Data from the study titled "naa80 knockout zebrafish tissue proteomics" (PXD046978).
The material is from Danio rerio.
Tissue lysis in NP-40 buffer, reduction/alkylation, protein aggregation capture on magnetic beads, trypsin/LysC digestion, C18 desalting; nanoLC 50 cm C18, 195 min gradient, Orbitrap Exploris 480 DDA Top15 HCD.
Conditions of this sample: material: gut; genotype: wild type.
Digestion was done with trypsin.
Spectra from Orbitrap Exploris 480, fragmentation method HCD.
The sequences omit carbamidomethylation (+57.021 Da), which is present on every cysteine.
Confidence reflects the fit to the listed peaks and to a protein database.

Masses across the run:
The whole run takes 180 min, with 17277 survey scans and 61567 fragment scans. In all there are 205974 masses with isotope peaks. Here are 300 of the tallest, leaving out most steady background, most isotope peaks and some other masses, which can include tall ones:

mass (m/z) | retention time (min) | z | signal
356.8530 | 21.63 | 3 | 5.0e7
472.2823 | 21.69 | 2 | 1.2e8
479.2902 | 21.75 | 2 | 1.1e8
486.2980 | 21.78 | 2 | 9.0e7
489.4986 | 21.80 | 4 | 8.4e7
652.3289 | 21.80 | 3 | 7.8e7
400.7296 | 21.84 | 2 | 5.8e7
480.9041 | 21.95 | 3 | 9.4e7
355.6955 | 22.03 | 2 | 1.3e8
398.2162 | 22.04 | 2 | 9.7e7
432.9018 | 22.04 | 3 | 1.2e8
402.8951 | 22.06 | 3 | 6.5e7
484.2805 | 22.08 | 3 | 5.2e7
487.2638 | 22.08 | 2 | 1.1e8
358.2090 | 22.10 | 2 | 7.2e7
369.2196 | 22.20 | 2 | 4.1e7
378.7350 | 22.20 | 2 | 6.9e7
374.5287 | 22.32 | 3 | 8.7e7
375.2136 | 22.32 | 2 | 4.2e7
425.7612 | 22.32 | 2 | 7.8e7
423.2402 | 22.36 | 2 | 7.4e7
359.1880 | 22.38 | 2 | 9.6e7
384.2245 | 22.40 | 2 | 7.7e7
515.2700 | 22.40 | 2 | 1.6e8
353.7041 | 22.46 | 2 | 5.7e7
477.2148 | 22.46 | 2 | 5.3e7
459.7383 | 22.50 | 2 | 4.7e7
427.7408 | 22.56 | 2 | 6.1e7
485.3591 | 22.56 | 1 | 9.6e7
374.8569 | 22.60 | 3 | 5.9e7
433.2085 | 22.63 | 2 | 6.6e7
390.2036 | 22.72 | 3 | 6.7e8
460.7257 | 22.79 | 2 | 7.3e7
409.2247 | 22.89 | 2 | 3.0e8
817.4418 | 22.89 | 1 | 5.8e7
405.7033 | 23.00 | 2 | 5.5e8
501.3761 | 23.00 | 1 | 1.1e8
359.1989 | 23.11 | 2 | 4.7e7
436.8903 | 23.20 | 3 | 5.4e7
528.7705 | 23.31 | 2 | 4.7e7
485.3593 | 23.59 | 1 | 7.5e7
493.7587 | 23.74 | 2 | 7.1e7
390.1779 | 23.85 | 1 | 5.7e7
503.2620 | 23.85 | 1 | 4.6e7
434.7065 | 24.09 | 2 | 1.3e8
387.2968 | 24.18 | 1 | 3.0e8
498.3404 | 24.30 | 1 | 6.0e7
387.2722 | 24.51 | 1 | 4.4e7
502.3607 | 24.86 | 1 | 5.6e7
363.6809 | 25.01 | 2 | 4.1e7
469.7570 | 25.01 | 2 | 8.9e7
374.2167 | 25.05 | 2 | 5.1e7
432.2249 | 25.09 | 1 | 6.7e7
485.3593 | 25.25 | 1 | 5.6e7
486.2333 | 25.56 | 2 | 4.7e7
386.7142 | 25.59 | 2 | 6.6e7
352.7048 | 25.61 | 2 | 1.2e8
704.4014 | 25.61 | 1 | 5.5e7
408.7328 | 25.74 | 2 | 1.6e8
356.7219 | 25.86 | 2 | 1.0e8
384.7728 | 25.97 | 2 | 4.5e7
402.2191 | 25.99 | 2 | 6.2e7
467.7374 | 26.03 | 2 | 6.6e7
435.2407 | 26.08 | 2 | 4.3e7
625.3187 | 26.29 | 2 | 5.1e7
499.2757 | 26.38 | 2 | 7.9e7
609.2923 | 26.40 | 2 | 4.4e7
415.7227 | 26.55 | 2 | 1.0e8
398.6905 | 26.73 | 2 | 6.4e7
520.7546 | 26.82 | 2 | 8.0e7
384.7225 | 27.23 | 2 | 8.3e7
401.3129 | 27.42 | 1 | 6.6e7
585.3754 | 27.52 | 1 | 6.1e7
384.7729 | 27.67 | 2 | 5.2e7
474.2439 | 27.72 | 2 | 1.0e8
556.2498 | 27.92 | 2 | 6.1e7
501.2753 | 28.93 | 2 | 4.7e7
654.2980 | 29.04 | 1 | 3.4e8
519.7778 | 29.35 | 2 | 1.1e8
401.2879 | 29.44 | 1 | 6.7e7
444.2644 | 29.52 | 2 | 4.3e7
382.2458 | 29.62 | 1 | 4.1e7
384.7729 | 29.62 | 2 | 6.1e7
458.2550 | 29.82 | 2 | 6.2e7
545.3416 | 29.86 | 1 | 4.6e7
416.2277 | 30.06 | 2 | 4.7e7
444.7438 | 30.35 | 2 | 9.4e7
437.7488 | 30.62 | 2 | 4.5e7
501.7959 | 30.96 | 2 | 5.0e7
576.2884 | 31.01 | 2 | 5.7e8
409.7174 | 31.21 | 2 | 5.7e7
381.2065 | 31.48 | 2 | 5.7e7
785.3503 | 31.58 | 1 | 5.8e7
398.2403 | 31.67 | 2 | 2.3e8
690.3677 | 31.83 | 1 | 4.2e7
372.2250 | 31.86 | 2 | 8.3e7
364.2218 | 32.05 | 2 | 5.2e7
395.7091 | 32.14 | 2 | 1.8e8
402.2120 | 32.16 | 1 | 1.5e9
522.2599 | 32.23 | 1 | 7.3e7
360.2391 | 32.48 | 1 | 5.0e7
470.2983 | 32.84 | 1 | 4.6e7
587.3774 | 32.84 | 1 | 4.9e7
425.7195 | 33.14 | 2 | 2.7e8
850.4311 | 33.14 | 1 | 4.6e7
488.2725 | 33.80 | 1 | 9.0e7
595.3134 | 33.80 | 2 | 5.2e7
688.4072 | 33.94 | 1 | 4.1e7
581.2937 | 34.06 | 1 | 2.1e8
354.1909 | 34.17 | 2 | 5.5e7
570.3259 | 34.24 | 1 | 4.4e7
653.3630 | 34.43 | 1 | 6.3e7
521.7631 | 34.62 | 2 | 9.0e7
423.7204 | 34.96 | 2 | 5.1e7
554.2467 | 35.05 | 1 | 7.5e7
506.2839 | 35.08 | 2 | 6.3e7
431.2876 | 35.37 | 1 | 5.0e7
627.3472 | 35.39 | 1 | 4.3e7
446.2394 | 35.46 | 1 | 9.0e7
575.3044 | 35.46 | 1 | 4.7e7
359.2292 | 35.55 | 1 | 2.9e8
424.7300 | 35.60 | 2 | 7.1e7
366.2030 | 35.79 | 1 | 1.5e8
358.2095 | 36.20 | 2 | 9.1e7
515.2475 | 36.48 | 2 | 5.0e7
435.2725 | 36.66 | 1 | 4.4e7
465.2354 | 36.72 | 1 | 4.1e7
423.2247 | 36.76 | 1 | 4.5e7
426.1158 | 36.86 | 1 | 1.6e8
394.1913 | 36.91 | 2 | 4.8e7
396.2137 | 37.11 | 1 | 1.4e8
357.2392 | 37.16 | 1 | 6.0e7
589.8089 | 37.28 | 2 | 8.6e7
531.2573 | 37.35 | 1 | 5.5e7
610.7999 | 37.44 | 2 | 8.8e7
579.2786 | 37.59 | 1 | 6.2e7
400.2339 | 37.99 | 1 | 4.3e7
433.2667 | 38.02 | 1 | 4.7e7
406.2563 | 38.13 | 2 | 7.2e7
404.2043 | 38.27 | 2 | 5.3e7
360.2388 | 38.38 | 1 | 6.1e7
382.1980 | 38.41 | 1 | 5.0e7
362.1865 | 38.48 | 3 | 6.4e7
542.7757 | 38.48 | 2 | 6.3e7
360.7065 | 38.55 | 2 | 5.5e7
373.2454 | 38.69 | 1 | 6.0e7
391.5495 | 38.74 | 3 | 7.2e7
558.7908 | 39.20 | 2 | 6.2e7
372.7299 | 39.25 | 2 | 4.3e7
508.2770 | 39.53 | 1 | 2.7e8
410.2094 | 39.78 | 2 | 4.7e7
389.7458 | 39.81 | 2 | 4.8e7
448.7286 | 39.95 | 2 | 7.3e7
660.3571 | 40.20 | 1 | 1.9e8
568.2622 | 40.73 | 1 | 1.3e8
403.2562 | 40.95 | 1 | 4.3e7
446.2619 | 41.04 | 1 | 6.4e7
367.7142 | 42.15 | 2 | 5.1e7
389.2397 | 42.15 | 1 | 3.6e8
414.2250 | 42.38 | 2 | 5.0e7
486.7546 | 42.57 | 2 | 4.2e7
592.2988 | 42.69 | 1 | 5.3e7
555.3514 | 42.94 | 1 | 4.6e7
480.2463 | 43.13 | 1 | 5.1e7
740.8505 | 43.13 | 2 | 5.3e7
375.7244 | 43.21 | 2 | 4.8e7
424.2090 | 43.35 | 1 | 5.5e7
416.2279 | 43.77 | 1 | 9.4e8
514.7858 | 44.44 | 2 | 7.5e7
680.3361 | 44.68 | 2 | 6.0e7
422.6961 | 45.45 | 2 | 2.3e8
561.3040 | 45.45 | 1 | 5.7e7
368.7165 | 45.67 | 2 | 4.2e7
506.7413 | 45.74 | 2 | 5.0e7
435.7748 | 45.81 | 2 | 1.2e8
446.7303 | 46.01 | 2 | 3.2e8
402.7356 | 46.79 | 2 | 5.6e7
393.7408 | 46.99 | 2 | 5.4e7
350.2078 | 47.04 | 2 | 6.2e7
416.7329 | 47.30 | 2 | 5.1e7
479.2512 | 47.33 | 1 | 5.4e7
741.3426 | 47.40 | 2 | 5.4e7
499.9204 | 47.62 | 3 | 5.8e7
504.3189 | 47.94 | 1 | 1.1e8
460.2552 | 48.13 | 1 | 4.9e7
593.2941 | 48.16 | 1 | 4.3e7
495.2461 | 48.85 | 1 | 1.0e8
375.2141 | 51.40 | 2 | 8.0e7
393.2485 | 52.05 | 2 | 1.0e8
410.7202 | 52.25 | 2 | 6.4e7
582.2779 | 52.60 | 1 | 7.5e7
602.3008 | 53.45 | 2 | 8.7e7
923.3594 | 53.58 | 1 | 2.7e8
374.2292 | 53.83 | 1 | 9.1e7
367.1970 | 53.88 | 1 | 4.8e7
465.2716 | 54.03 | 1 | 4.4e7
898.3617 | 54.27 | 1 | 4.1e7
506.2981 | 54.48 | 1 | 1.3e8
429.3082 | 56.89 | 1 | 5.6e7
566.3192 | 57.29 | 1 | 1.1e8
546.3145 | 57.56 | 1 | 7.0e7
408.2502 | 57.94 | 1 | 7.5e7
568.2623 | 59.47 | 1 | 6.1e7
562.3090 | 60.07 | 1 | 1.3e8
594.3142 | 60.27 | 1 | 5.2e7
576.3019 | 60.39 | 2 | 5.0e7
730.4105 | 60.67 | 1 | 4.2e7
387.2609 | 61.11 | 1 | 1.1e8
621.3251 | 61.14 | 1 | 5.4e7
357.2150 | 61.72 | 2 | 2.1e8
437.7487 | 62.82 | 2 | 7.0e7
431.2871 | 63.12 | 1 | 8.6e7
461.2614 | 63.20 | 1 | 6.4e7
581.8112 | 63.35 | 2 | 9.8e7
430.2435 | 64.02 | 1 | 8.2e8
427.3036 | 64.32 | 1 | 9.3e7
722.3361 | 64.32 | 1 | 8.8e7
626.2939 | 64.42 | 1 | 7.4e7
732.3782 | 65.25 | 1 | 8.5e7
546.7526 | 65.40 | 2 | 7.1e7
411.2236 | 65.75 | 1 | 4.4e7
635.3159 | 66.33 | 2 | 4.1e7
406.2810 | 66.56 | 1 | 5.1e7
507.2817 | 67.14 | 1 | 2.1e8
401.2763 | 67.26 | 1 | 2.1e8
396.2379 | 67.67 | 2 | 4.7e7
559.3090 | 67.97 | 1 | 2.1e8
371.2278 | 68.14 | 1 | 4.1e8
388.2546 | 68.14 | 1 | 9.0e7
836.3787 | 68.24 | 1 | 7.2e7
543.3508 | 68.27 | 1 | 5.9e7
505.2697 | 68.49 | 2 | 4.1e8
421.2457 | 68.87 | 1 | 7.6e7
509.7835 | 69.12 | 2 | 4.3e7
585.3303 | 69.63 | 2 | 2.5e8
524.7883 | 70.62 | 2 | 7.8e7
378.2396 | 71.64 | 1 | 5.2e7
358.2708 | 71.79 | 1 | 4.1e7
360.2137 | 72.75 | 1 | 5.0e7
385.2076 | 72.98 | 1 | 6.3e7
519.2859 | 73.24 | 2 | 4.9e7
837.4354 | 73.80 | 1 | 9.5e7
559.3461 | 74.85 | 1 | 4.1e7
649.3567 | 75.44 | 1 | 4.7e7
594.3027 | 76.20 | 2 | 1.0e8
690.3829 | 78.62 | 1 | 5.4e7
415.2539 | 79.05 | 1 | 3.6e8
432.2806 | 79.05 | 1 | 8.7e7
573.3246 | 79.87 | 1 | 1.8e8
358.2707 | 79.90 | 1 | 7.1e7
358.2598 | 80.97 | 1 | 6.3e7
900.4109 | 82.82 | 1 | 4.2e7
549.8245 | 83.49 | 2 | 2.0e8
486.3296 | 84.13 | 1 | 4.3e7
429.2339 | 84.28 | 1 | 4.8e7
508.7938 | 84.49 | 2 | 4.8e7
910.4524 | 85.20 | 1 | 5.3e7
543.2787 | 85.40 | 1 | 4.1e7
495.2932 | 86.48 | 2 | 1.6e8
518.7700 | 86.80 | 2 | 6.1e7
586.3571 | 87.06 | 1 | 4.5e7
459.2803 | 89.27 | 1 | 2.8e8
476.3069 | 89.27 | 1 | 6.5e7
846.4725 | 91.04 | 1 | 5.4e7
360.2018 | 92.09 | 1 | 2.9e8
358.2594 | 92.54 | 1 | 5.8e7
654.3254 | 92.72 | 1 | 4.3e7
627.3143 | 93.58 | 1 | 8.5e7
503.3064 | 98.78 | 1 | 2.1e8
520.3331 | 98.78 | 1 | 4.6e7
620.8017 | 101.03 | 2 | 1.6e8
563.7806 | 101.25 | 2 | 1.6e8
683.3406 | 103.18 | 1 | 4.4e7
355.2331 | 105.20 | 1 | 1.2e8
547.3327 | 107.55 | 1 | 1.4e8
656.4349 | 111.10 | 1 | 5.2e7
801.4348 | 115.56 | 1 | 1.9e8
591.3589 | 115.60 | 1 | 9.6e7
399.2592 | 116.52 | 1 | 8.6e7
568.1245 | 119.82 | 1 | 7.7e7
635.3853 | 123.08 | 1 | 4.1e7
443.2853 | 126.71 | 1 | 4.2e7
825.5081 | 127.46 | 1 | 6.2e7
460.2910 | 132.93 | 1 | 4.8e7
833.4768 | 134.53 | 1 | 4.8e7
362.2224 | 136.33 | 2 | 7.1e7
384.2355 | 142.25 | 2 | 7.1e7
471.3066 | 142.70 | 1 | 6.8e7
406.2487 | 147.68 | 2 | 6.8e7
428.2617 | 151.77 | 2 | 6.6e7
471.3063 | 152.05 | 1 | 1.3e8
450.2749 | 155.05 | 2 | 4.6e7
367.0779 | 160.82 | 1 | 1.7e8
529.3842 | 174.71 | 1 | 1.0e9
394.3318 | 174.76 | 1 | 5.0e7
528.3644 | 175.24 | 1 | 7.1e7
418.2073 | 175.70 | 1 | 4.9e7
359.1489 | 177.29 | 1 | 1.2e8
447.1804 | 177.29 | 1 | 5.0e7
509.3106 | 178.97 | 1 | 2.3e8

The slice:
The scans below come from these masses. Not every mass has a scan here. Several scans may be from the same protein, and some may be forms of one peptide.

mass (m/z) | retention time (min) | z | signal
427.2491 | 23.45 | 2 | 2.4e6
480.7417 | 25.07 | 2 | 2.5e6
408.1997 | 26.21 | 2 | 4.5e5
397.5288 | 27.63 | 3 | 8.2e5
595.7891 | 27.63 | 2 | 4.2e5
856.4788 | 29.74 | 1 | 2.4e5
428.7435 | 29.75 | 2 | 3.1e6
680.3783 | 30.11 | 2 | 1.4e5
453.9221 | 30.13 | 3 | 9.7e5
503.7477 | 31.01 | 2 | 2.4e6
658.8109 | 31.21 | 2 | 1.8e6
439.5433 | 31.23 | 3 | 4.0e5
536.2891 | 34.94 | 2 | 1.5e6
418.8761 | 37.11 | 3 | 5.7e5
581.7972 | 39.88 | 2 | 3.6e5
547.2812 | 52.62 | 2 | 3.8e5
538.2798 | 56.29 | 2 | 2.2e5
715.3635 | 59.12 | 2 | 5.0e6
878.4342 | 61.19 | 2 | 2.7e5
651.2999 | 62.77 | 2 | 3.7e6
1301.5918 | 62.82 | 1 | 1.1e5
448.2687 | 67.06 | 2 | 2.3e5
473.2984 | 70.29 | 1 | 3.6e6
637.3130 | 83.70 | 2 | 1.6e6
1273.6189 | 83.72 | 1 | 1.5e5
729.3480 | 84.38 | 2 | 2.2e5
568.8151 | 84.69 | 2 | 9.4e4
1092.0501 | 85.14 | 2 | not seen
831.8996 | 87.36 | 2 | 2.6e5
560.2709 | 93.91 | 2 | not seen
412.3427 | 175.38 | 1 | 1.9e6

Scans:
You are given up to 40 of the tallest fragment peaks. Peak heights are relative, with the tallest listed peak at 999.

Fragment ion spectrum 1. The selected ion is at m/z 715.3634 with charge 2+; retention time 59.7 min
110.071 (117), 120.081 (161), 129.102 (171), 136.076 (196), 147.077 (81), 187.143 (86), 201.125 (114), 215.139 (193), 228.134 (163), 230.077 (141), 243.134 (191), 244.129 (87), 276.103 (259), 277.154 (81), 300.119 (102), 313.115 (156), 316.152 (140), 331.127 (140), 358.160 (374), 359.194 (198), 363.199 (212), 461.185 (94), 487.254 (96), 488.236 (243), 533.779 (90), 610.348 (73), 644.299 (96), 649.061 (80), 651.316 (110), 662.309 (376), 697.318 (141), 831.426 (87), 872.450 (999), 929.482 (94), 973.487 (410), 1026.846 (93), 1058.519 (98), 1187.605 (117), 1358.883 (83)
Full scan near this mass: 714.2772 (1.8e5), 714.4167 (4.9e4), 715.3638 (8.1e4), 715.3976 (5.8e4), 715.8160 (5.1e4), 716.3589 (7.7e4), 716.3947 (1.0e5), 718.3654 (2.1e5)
Peak identities: 363.199 -> y3 +STR, 662.309 -> y6 +PSD, 872.450 -> y8 +PI, 973.487 -> y9 +T, 487.254 -> y9++, 1187.605 -> y11 +DV, 243.134 -> b2 +IE, 358.160 -> b3 +D, 644.299 -> y6-H2O, 215.139 -> a2, 201.125 -> internal-VT, 300.119 -> internal-PSD, 316.152 -> internal-DVT
Peptide: IEDVTPIPSDSTR
Match probability: 0.99

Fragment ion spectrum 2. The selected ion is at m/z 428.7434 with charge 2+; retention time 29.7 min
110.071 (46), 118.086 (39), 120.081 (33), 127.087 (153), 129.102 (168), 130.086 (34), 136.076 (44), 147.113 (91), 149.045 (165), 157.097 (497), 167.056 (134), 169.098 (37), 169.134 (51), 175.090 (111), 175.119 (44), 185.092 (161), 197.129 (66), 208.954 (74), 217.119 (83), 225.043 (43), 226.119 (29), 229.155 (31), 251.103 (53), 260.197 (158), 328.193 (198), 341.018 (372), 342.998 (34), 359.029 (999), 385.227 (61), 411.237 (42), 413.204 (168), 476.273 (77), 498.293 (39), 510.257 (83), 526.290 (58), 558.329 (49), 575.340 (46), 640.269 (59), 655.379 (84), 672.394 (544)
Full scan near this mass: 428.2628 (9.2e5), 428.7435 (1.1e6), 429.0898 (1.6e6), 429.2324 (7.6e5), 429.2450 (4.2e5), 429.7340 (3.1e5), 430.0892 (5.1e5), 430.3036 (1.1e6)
Peak identities: 147.113 -> y1 +K, 260.197 -> y2 +I, 476.273 -> y4 +TD, 575.340 -> y5 +V, 672.394 -> y6 +P, 385.227 -> y7++ +P, 185.092 -> b2 +SP, 129.102 -> y1-H2O, 130.086 -> y1-NH3, 157.097 -> a2, 413.204 -> internal-PVTD, 510.257 -> internal-PPVTD, 526.290 -> internal-PVTDI
Peptide: SPPVTDIK
Match probability: 0.99

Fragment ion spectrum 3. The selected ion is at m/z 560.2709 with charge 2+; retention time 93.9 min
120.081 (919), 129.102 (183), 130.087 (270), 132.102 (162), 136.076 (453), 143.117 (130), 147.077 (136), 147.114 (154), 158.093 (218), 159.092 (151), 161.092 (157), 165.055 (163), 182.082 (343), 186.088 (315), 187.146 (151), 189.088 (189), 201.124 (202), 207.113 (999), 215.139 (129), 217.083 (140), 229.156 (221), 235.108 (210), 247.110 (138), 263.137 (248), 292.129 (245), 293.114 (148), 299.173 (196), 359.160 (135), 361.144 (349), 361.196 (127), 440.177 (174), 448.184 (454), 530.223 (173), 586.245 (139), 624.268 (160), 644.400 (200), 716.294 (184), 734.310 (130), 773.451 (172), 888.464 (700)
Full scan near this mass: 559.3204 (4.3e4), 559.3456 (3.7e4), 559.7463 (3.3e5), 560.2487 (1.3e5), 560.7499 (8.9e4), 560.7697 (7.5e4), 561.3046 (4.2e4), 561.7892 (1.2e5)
Peak identities: none made
Peptide: no confident match

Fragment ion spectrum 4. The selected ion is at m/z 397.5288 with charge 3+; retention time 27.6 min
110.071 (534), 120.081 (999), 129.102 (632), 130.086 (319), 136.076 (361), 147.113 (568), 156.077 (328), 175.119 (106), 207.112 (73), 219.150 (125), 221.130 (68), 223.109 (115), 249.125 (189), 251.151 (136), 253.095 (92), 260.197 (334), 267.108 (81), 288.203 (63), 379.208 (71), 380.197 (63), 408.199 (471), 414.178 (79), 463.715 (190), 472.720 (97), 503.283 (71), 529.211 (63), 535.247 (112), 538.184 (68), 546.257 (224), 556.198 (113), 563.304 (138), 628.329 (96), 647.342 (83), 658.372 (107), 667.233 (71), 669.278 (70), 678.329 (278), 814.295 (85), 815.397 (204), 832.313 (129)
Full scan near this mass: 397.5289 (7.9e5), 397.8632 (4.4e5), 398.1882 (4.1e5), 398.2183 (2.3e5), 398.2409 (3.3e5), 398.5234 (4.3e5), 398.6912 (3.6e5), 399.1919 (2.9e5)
Peak identities: 147.113 -> y1 +K, 260.197 -> y2 +L, 563.304 -> y5 +SSE, 678.329 -> y6 +D, 815.397 -> y7 +H, 408.199 -> y7++, 472.720 -> y8++ +E, 546.257 -> y9++ +F, 129.102 -> y1-H2O, 130.086 -> y1-NH3, 463.715 -> y8-H2O++, 219.150 -> a2, 253.095 -> internal-HD, 267.108 -> internal-EH, 414.178 -> internal-FEH, 110.071 -> immonium H, 120.081 -> immonium F
Peptide: VFEHDSSELK
Match probability: 0.99

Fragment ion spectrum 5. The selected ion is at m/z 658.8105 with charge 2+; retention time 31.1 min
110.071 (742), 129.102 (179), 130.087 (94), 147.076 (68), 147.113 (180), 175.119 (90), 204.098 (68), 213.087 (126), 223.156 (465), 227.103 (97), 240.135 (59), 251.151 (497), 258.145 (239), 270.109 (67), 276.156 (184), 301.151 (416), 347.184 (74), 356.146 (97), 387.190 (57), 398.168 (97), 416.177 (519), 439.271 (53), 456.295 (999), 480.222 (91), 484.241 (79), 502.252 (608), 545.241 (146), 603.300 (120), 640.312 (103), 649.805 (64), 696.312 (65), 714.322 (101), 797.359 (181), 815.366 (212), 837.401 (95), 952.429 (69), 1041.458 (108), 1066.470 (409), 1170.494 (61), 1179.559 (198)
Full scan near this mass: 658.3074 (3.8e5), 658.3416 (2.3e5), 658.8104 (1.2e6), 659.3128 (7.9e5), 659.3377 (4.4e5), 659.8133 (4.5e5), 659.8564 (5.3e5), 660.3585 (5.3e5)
Peak identities: 147.113 -> y1 +K, 276.156 -> y2 +E, 502.252 -> y4 +PE, 603.300 -> y5 +T, 837.401 -> y7 +SF, 952.429 -> y8 +D, 1066.470 -> y9 +N, 1179.559 -> y10 +L, 251.151 -> b2 +HL, 480.222 -> b4 +ND, 714.322 -> b6 +SF, 815.366 -> b7 +T, 1041.458 -> b9 +PE, 129.102 -> y1-H2O, 130.087 -> y1-NH3, 258.145 -> y2-H2O, 387.190 -> y3-H2O, 484.241 -> y4-H2O, 347.184 -> b3-H2O, 696.312 -> b6-H2O, 797.359 -> b7-H2O, 223.156 -> a2, 649.805 -> parent-H2O++, 227.103 -> internal-PE, 356.146 -> internal-PEE, 110.071 -> immonium H
Peptide: HLNDSFTPEEK
Match probability: 0.99

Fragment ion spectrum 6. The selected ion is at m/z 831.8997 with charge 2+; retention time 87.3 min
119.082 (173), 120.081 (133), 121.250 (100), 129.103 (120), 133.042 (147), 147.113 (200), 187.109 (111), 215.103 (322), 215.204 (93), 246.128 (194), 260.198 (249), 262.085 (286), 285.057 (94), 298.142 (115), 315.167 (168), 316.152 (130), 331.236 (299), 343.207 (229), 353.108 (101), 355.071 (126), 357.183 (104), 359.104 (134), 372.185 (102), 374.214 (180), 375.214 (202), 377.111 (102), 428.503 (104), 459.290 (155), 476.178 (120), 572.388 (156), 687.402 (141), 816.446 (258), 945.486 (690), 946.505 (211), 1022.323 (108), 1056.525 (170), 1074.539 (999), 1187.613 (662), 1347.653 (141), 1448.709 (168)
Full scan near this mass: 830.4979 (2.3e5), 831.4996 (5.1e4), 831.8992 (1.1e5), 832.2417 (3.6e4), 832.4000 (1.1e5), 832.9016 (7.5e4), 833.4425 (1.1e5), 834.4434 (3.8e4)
Peak identities: 147.113 -> y1 +K, 260.198 -> y2 +L, 331.236 -> y3 +A, 459.290 -> y4 +Q, 572.388 -> y5 +L, 687.402 -> y6 +D, 816.446 -> y7 +E, 945.486 -> y8 +E, 1074.539 -> y9 +E, 1187.613 -> y10 +L, 1347.653 -> y11 +C, 1448.709 -> y12 +T, 215.103 -> b2 +VD, 316.152 -> b3 +T, 476.178 -> b4 +C, 129.103 -> y1-H2O, 1056.525 -> y9-H2O, 298.142 -> b3-H2O, 187.109 -> a2, 262.085 -> internal-TC, 359.104 -> internal-DTC-H2O, 377.111 -> internal-DTC, 133.042 -> immonium C(cam)
Peptide: VDTCLEEEDLQALK
Match probability: 0.99

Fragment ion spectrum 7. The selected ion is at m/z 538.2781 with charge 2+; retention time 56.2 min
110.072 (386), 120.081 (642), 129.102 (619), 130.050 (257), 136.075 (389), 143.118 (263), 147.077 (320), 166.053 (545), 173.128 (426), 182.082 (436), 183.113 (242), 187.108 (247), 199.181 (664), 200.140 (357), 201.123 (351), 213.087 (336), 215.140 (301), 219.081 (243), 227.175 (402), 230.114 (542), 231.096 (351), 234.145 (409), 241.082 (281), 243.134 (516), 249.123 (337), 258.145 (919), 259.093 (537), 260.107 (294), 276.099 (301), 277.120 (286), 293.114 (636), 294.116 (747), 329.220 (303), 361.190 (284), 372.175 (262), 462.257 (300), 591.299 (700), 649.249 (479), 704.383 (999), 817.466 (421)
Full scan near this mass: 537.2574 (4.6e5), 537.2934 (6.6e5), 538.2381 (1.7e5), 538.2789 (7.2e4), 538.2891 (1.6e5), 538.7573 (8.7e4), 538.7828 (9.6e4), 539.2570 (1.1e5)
Peak identities: 234.145 -> y2 +SK, 462.257 -> y4 +EV, 591.299 -> y5 +E, 704.383 -> y6 +L, 817.466 -> y7 +I, 259.093 -> b2 +EE, 372.175 -> b3 +I, 129.102 -> y1-H2O, 241.082 -> b2-H2O, 231.096 -> a2
Peptide: EEILEEVSK
Match probability: 0.90

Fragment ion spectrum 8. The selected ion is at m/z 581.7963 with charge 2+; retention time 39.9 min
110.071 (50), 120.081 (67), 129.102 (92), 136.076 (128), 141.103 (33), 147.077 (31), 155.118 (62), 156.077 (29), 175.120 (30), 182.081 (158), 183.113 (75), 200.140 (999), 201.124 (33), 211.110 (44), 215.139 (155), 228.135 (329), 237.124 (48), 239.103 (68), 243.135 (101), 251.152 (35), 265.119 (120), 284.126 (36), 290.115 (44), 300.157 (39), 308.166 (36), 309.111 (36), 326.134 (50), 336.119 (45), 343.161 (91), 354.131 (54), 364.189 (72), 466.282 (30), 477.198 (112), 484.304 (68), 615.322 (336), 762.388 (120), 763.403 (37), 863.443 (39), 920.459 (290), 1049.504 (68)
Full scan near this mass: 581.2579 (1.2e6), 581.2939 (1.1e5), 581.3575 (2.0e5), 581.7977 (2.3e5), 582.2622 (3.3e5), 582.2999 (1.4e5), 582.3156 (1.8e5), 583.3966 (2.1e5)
Peak identities: 175.120 -> y1 +R, 615.322 -> y6, 308.166 -> y6++, 762.388 -> y7 +F, 863.443 -> y8 +T, 920.459 -> y9 +G, 1049.504 -> y10 +E, 243.135 -> b2 +LE, 300.157 -> b3 +G, 215.139 -> a2, 120.081 -> immonium F
Peptide: LEGTFPNTGAR
Match probability: 0.99

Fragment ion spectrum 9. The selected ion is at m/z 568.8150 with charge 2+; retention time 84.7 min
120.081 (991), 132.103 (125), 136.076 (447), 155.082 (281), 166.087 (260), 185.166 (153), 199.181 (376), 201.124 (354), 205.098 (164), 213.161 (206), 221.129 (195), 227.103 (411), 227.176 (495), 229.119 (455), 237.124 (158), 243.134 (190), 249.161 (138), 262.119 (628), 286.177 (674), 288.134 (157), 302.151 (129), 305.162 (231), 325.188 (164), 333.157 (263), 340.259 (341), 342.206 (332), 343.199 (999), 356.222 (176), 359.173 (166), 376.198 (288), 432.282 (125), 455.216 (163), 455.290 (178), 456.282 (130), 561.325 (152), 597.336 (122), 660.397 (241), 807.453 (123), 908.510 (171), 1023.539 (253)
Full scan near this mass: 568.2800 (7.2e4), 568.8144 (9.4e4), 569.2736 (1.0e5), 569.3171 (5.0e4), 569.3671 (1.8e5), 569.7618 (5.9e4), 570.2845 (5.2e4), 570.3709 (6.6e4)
Peak identities: 432.282 -> y4, 561.325 -> y5 +E, 660.397 -> y6 +V, 807.453 -> y7 +F, 908.510 -> y8 +T, 1023.539 -> y9 +D, 229.119 -> b2 +LD, 201.124 -> a2, 286.177 -> internal-SVV, 120.081 -> immonium F
Peptide: LDTFVESVVK
Match probability: 0.99

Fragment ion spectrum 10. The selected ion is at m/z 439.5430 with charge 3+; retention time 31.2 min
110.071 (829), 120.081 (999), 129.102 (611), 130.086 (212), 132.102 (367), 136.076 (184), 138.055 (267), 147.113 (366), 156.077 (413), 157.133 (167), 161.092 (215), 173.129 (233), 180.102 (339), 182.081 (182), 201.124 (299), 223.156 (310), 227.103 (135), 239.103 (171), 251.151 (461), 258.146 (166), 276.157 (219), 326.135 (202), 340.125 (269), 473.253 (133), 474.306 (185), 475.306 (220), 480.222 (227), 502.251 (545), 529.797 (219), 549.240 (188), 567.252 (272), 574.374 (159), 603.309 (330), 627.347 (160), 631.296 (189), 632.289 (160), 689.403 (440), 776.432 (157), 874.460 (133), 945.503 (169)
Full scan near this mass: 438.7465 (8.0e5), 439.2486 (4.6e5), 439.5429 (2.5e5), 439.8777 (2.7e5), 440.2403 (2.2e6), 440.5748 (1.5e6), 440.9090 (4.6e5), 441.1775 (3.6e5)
The same neutral mass as scan 5, at another charge and at about the same time. Shared peaks include that scan's b2, b4, y1, y2 and y4.
Peak identities: 147.113 -> y1 +K, 276.157 -> y2 +E, 502.251 -> y4 +PE, 251.151 -> b2 +HL, 480.222 -> b4 +ND, 567.252 -> b5 +S, 129.102 -> y1-H2O, 130.086 -> y1-NH3, 258.146 -> y2-H2O, 549.240 -> b5-H2O, 223.156 -> a2, 227.103 -> internal-PE, 110.071 -> immonium H, 120.081 -> immonium F
Peptide: HLNDSFTPEEK
Match probability: 0.99

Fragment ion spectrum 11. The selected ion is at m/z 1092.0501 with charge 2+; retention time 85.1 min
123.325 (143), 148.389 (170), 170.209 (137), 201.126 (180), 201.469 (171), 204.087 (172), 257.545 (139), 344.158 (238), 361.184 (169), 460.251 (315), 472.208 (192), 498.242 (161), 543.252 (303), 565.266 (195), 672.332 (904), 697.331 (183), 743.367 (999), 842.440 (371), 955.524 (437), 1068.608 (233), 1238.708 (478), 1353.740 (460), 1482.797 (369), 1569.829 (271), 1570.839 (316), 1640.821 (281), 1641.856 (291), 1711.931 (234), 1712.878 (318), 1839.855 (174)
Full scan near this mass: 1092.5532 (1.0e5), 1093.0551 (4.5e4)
Peak identities: 460.251 -> y4, 672.332 -> y6 +PD, 743.367 -> y7 +A, 842.440 -> y8 +V, 955.524 -> y9 +I, 1068.608 -> y10 +I, 1238.708 -> y12 +GI, 1353.740 -> y13 +N(+0.98), 1482.797 -> y14 +E, 1569.829 -> y15 +S, 344.158 -> b4, 472.208 -> b5 +Q, 543.252 -> b6 +A, 1570.839 -> y15 M+1
Peptide: AGSQQAASEN(+0.98)GIIIVAPDTSPR
Match probability: 0.99

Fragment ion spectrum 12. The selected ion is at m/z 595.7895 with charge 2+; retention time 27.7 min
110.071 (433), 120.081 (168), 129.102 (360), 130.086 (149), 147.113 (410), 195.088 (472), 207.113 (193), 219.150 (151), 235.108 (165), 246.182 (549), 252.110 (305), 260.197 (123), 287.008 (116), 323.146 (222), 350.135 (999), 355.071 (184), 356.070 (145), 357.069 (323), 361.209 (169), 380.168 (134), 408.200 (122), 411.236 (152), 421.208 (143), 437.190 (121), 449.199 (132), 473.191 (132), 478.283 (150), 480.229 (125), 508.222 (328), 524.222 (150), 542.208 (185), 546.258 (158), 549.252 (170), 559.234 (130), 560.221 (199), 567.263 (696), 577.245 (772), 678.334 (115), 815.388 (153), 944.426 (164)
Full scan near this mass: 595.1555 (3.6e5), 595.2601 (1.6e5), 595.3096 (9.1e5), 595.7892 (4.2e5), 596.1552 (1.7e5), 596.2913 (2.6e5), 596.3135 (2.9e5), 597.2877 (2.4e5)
Same neutral mass as scan 4, in a different charge state and at about the same time. Shared peaks include that scan's y1, y2, y6, y7, y7++ and y9++.
Peak identities: 147.113 -> y1 +K, 260.197 -> y2 +L, 678.334 -> y6, 815.388 -> y7 +H, 408.200 -> y7++, 944.426 -> y8 +E, 546.258 -> y9++ +F, 129.102 -> y1-H2O, 130.086 -> y1-NH3, 219.150 -> a2, 110.071 -> immonium H, 120.081 -> immonium F
Peptide: VFEHDSSELK
Match probability: 0.99

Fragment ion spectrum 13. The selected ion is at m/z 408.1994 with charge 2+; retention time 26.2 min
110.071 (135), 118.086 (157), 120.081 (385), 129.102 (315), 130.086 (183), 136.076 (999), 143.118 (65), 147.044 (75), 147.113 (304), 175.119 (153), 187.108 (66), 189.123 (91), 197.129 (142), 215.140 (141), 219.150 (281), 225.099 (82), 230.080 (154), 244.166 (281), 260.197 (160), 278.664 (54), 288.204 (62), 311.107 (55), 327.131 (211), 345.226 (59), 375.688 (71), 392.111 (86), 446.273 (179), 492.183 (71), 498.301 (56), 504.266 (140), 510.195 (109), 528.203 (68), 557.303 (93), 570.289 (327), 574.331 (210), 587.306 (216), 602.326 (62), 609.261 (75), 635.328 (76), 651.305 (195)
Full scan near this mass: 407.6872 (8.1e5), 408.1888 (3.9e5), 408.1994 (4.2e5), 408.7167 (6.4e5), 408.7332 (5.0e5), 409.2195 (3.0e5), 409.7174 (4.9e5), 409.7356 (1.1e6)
Peak identities: none made
Peptide: no peptide assigned

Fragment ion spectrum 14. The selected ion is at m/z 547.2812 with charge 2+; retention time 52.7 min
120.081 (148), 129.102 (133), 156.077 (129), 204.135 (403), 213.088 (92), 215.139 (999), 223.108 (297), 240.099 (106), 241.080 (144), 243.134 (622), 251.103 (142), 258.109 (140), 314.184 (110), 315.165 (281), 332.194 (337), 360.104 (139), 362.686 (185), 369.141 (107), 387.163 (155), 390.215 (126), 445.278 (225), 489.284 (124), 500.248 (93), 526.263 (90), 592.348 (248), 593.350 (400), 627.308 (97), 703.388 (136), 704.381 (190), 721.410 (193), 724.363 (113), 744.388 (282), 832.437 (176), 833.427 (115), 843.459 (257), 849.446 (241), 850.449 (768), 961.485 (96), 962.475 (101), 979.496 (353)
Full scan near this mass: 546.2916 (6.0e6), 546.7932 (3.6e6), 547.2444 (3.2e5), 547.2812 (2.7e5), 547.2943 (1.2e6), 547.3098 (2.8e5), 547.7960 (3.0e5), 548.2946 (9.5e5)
Peak identities: 744.388 -> y6, 843.459 -> y7 +V, 251.103 -> b2 +SY, 223.108 -> a2
Peptide: SYVTEELPR
Match probability: 0.40

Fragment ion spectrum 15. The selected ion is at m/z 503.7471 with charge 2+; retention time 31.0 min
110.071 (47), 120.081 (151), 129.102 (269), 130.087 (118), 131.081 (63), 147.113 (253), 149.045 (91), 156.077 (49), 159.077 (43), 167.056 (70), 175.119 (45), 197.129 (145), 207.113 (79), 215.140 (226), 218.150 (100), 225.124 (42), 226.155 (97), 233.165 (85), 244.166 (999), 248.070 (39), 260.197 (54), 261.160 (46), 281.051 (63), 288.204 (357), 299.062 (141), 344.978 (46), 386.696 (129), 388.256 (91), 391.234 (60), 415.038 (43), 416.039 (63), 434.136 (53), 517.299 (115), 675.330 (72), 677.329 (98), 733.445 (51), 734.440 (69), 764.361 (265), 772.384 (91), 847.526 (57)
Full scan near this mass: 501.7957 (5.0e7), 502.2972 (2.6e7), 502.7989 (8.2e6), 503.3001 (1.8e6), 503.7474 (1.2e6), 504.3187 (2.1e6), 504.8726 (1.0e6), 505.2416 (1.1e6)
Peak identities: 147.113 -> y1 +K, 218.150 -> y2 +A, 388.256 -> y4 +GI, 517.299 -> y5 +E, 677.329 -> y6 +C, 764.361 -> y7 +S, 129.102 -> y1-H2O, 130.087 -> y1-NH3, 225.124 -> b2-H2O, 215.140 -> a2, 434.136 -> internal-SCEG
Peptide: ELSCEGIAK
Match probability: 0.99

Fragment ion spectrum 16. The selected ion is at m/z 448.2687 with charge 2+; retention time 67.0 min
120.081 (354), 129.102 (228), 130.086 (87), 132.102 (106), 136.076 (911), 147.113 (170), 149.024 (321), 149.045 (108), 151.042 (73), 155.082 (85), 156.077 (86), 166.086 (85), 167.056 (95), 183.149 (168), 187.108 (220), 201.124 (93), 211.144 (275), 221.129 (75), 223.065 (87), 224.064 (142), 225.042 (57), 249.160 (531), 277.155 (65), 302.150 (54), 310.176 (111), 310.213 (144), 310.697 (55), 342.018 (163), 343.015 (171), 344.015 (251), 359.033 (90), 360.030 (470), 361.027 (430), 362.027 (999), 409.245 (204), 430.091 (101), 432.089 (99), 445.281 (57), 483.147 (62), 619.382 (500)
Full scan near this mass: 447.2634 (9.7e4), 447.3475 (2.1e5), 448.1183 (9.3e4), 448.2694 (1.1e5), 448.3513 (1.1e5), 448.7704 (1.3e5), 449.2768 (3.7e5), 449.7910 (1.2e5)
Peak identities: 147.113 -> y1 +K, 310.176 -> y2 +Y, 409.245 -> y3 +V, 619.382 -> y5 +PI, 277.155 -> b2 +YL, 129.102 -> y1-H2O, 130.086 -> y1-NH3, 249.160 -> a2, 310.213 -> internal-PIV, 136.076 -> immonium Y
Peptide: YLPIVYK
Match probability: 0.95

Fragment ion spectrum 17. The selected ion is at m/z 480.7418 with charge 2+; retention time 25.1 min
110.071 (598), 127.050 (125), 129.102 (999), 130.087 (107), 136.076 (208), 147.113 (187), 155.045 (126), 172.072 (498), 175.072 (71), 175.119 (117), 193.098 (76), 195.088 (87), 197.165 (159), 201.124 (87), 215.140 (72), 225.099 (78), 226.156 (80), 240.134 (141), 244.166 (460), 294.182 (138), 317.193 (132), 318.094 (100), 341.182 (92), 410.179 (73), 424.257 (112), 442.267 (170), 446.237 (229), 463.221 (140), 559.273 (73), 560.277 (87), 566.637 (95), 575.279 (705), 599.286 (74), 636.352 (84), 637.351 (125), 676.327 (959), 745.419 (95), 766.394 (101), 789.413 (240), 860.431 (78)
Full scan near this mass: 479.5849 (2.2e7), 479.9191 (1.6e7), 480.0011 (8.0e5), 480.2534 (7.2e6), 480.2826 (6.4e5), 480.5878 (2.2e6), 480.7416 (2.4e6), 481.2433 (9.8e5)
Peak identities: 175.119 -> y1 +R, 317.193 -> y3 +AA, 446.237 -> y4 +E, 575.279 -> y5 +E, 676.327 -> y6 +T, 789.413 -> y7 +L, 172.072 -> b2 +GN, 155.045 -> b2-NH3
Peptide: GNLTEEAAR
Match probability: 0.99

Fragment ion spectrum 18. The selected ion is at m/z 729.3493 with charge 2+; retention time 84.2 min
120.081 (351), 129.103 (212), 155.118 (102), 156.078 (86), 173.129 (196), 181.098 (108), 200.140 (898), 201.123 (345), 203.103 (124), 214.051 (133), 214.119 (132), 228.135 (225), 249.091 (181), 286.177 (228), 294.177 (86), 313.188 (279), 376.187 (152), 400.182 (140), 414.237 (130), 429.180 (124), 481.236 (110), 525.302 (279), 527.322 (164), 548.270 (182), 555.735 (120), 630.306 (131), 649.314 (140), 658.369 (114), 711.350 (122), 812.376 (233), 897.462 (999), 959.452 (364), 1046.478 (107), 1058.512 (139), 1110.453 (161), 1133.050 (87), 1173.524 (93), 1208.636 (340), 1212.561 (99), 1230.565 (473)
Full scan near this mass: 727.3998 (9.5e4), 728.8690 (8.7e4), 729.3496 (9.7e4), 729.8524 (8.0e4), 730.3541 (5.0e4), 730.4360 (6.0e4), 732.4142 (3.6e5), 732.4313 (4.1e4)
Peak identities: 548.270 -> y6, 649.314 -> y7 +T, 812.376 -> y8 +Y, 959.452 -> y9 +F, 1058.512 -> y10 +V, 1173.524 -> y11 +D, 1230.565 -> y12 +G, 228.135 -> b2 +NI, 400.182 -> b4 +GD, 129.103 -> y1-H2O, 1212.561 -> y12-H2O, 481.236 -> b5-H2O, 200.140 -> a2, 120.081 -> immonium F
Peptide: NIGDVFYTGTADGK
Match probability: 0.99

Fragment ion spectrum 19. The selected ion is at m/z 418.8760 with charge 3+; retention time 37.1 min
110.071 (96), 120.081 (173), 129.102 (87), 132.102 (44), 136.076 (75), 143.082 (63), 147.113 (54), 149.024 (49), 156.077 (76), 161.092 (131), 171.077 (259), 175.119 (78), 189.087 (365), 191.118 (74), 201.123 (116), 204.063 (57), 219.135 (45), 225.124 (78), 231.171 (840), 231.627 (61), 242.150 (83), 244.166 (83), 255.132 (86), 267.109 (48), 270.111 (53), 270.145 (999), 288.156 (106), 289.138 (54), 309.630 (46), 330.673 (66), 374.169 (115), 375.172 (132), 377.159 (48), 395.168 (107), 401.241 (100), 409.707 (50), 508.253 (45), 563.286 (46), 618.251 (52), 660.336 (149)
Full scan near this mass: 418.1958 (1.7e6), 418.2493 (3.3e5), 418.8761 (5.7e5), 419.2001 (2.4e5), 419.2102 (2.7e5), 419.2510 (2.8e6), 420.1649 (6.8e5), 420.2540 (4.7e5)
Peak identities: 147.113 -> y1 +K, 244.166 -> y2 +P, 563.286 -> y5 +GDF, 660.336 -> y6 +P, 330.673 -> y6++, 267.109 -> b2 +EH, 395.168 -> b3 +Q, 508.253 -> b4 +I, 129.102 -> y1-H2O, 377.159 -> b3-H2O, 289.138 -> b5-H2O++, 110.071 -> immonium H, 120.081 -> immonium F
Peptide: EHQISPGDFPK
Match probability: 0.99

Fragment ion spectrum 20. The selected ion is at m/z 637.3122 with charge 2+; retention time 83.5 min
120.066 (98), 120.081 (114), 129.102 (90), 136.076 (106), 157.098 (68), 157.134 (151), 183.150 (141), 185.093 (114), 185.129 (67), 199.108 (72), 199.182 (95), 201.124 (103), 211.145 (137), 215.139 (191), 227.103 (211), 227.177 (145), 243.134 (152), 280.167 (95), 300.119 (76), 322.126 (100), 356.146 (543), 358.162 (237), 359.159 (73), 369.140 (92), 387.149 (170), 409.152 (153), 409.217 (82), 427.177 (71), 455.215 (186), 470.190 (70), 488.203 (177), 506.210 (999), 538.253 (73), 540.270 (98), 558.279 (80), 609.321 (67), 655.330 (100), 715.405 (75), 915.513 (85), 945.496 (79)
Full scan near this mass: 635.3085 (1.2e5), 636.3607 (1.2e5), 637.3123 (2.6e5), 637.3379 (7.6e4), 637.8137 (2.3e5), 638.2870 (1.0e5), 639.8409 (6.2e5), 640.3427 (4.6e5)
Against scan 1, this peptide measures about 156.10 Da lighter. The peaks in common include scan 1's b2 and b3. Moved by the same mass: that scan's y6 to 506.210 (y5 here).
Peak identities: 120.066 -> y1 +T, 322.126 -> y3 +DS, 506.210 -> y5 +PS, 243.134 -> b2 +IE, 358.162 -> b3 +D, 558.279 -> b5 +VT, 655.330 -> b6 +P, 488.203 -> y5-H2O, 540.270 -> b5-H2O, 215.139 -> a2, 157.098 -> internal-PS-CO, 183.150 -> internal-PI-CO, 185.093 -> internal-PS, 199.108 -> internal-TP, 201.124 -> internal-VT, 211.145 -> internal-PI, 300.119 -> internal-PSD, 387.149 -> internal-PSDS
Peptide: IEDVTPIPSDST
Match probability: 0.99

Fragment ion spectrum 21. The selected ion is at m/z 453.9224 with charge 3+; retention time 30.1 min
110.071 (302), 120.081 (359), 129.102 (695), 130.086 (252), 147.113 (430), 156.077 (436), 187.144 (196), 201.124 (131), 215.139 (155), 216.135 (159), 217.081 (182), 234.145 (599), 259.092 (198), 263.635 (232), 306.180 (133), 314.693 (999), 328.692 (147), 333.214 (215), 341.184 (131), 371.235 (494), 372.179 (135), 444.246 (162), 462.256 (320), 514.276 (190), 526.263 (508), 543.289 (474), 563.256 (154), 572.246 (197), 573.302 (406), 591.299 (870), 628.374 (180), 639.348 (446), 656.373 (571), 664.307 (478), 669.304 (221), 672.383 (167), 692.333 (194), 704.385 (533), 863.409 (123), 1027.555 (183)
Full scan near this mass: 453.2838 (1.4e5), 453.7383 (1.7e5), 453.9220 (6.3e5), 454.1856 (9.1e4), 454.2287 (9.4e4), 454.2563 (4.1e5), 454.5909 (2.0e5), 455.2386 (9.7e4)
Relative to scan 7, the neutral mass is about 284.20 Da heavier. Recurring here: that scan's y2, y4, y5 and y6. Shifted by that mass: scan 7's b2 to 543.289 (b4 here), b3 to 656.373 (b5 here).
Peak identities: 147.113 -> y1 +K, 234.145 -> y2 +S, 333.214 -> y3 +V, 462.256 -> y4 +E, 591.299 -> y5 +E, 704.385 -> y6 +L, 543.289 -> b4, 656.373 -> b5 +I, 328.692 -> b5++, 514.276 -> b8++ +LEE, 129.102 -> y1-H2O, 130.086 -> y1-NH3, 216.135 -> y2-H2O, 444.246 -> y4-H2O, 526.263 -> b4-NH3, 263.635 -> b4-NH3++, 639.348 -> b5-NH3, 259.092 -> internal-EE, 372.179 -> internal-EEI
Peptide: KREEILEEVSK
Match probability: 0.99

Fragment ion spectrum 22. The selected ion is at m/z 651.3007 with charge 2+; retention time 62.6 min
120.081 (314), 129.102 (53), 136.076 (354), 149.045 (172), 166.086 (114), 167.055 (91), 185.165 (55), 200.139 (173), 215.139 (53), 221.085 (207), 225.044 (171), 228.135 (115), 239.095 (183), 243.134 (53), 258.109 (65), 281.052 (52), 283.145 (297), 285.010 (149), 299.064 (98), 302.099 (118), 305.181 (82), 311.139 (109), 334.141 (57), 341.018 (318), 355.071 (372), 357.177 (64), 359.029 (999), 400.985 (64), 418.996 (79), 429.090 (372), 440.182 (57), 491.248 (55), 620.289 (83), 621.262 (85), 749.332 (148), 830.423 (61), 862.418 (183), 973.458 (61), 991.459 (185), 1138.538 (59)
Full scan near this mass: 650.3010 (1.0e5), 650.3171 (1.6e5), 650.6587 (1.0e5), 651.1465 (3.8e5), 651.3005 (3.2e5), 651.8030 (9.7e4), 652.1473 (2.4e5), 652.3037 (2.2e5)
Peak identities: 305.181 -> y3 +GTK, 491.248 -> y5 +AD, 620.289 -> y6 +E, 749.332 -> y7 +E, 862.418 -> y8 +I, 991.459 -> y9 +E, 1138.538 -> y10 +F, 311.139 -> b2 +YF, 440.182 -> b3 +E, 129.102 -> y1-H2O, 283.145 -> a2, 120.081 -> immonium F, 136.076 -> immonium Y
Peptide: YFEIEEADGTK
Match probability: 0.99

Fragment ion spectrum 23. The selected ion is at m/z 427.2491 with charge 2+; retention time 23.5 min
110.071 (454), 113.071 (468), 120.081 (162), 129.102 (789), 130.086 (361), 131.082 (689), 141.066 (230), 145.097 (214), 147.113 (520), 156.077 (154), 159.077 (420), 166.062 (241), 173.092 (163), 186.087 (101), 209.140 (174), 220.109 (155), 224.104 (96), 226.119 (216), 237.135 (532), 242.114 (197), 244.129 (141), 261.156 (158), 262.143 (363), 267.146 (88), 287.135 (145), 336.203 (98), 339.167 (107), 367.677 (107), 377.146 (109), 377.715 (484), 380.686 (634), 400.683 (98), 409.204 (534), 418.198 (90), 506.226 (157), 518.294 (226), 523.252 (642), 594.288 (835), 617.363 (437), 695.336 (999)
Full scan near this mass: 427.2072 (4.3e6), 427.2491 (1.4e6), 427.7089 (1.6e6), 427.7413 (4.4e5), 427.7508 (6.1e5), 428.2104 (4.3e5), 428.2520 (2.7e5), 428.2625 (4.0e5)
Peak identities: 147.113 -> y1 +K, 261.156 -> y2 +N, 518.294 -> y5 +SGL, 617.363 -> y6 +V, 377.715 -> y7++ +H, 237.135 -> b2 +VH, 336.203 -> b3 +V, 129.102 -> y1-H2O, 130.086 -> y1-NH3, 244.129 -> y2-NH3, 209.140 -> a2, 110.071 -> immonium H
Peptide: VHVSGLNK
Match probability: 0.99

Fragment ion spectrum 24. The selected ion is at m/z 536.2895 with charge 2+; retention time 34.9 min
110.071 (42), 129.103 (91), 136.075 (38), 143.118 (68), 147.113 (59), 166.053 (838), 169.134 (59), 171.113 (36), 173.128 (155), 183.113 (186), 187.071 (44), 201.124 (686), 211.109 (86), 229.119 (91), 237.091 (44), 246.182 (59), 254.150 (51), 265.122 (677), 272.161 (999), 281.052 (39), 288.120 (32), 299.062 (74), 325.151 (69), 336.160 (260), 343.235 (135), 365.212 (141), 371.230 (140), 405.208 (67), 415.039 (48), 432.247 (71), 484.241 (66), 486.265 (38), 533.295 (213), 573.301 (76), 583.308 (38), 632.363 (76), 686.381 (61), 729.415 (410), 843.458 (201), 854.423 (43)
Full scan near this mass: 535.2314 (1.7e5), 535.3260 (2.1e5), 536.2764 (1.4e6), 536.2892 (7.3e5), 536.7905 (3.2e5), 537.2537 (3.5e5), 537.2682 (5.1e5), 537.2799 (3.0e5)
Peak identities: 147.113 -> y1 +K, 246.182 -> y2 +V, 432.247 -> y4 +GE, 533.295 -> y5 +T, 632.363 -> y6 +V, 729.415 -> y7 +P, 365.212 -> y7++, 843.458 -> y8 +N, 229.119 -> b2 +EV, 129.103 -> y1-H2O, 211.109 -> b2-H2O, 325.151 -> b3-H2O, 201.124 -> a2, 288.120 -> internal-TGE, 484.241 -> internal-PVTGE, 583.308 -> internal-PVTGEV
Peptide: EVNPVTGEVK
Match probability: 0.99

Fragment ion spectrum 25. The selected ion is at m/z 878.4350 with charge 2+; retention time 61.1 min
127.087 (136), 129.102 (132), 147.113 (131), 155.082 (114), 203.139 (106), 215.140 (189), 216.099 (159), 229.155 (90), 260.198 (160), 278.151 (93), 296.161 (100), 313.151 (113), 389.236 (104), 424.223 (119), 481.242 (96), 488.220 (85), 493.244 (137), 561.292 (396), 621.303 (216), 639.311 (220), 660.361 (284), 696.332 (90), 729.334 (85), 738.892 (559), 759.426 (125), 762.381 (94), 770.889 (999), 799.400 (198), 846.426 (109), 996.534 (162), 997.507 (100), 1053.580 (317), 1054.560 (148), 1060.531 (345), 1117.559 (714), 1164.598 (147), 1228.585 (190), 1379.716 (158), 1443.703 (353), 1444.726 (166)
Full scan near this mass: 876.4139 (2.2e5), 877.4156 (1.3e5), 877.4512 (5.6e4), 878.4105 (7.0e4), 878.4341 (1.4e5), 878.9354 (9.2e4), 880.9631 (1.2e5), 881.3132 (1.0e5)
Peak identities: 147.113 -> y1 +K, 260.198 -> y2 +L, 389.236 -> y3 +E, 561.292 -> y5 +GD, 660.361 -> y6 +V, 759.426 -> y7 +V, 1060.531 -> y10 +PGM(+15.99), 1117.559 -> y11 +G, 770.889 -> y15++, 799.400 -> y16++ +G, 216.099 -> b3 +TGG, 313.151 -> b4 +P, 639.311 -> b7 +PTQ, 696.332 -> b8 +G, 129.102 -> y1-H2O, 996.534 -> y10-CH4SO, 1228.585 -> y12-NH3, 1379.716 -> y14-CH4SO, 738.892 -> y15-CH4SO++, 762.381 -> y15-NH3++, 493.244 -> b6-H2O, 621.303 -> b7-H2O, 127.087 -> internal-GP-CO, 155.082 -> internal-GP, 278.151 -> internal-PPT-H2O, 296.161 -> internal-PPT, 424.223 -> internal-PPTQ, 481.242 -> internal-PPTQG
Peptide: TGGPPTQGPGM(+15.99)VVGDELK
Match probability: 0.90
Other possibilities: TGGPPTQGP(+15.99)GMVVGDELK (prob. 0.10)
Localization is not certain.

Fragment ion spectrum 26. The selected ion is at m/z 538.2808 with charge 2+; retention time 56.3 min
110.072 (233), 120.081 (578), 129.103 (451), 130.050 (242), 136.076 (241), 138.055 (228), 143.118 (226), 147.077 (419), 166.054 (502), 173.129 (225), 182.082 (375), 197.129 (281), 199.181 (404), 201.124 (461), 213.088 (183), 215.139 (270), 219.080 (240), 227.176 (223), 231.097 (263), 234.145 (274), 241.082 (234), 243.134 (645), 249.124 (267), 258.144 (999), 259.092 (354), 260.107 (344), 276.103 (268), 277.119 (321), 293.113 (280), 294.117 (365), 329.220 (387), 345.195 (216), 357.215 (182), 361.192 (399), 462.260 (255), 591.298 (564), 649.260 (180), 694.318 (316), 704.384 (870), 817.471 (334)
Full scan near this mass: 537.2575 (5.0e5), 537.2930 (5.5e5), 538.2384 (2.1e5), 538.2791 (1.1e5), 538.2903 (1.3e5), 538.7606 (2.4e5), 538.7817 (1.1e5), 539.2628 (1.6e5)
The same precursor as scan 7 and at about the same time. The peaks in common include scan 7's b2, y2, y4, y5, y6 and y7.
Peak identities: 234.145 -> y2 +SK, 462.260 -> y4 +EV, 591.298 -> y5 +E, 704.384 -> y6 +L, 817.471 -> y7 +I, 259.092 -> b2 +EE, 129.103 -> y1-H2O, 241.082 -> b2-H2O, 231.097 -> a2
Peptide: EEILEEVSK
Match probability: 0.99

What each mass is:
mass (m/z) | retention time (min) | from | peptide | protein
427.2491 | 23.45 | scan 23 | VHVSGLNK | apmap
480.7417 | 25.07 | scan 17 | GNLTEEAAR | cpox
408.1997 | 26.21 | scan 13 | no label | -
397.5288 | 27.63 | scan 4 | VFEHDSSELK | esd
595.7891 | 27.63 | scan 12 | VFEHDSSELK | esd
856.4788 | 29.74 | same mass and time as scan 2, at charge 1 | SPPVTDIK | cpox
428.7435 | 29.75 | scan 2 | SPPVTDIK | cpox
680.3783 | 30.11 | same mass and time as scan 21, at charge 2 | KREEILEEVSK | rbm47
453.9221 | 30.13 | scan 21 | KREEILEEVSK | rbm47
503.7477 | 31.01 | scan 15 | ELSCEGIAK | sec23b
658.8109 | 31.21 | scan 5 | HLNDSFTPEEK | cpox
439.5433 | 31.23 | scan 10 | HLNDSFTPEEK | cpox
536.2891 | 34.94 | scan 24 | EVNPVTGEVK | apmap
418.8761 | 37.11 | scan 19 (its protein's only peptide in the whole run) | EHQISPGDFPK | ehd1b (rests on one peptide)
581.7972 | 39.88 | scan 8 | LEGTFPNTGAR | sec23b
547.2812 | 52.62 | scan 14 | SYVTEELPR (only a guess) | esd, if the peptide is right
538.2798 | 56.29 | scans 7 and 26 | EEILEEVSK | rbm47
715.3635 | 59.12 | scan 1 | IEDVTPIPSDSTR | rps14
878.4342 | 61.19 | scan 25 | TGGPPTQGPGM(+15.99)VVGDELK (site uncertain) | sec23b
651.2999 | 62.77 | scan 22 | YFEIEEADGTK | cpox
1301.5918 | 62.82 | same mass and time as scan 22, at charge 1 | YFEIEEADGTK | cpox
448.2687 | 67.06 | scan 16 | YLPIVYK | cpox
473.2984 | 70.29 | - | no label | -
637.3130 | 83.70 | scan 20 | IEDVTPIPSDST | rps14
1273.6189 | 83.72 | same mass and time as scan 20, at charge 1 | IEDVTPIPSDST | rps14
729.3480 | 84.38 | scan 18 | NIGDVFYTGTADGK | apmap
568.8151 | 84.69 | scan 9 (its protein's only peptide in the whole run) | LDTFVESVVK | atp6v1c1b (rests on one peptide)
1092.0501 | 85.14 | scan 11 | AGSQQAASEN(+0.98)GIIIVAPDTSPR | esd
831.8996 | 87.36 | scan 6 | VDTCLEEEDLQALK | sec23b
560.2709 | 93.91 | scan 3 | no label | -
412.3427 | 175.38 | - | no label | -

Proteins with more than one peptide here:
- Scans 1 and 20: 2 peptides of Small ribosomal subunit protein uS11 (rps14, Q6PBW3). These scans cover residues 129-141 of its 151 residues.
- Scans 2, 5, 10, 16, 17 and 22: 5 peptides of Oxygen-dependent coproporphyrinogen-III oxidase, mitochondrial (cpox, Q05AK3). These scans cover residues 129-136, 208-216, 259-269 and 361-378 of its 449 residues.
- Scans 4, 11 and 12: 2 peptides of S-formylglutathione hydrolase (esd, Q567K2). These scans cover residues 18-27 and 65-86 of its 282 residues. Scan 14 may belong here too.
- Scans 6, 8, 15 and 25: 4 peptides of Protein transport protein SEC23 (sec23b, A0A8M6Z6P7). These scans cover residues 141-154, 183-191, 282-292 and 297-314 of its 772 residues.
- Scans 7, 21 and 26: 2 peptides of RNA-binding protein 47 (rbm47, A0A8M1NHK4). These scans cover residues 174-184 of its 600 residues.
- Scans 18, 23 and 24: 3 peptides of Adipocyte plasma membrane-associated protein (apmap, Q803F5). These scans cover residues 106-119, 173-182 and 283-290 of its 415 residues.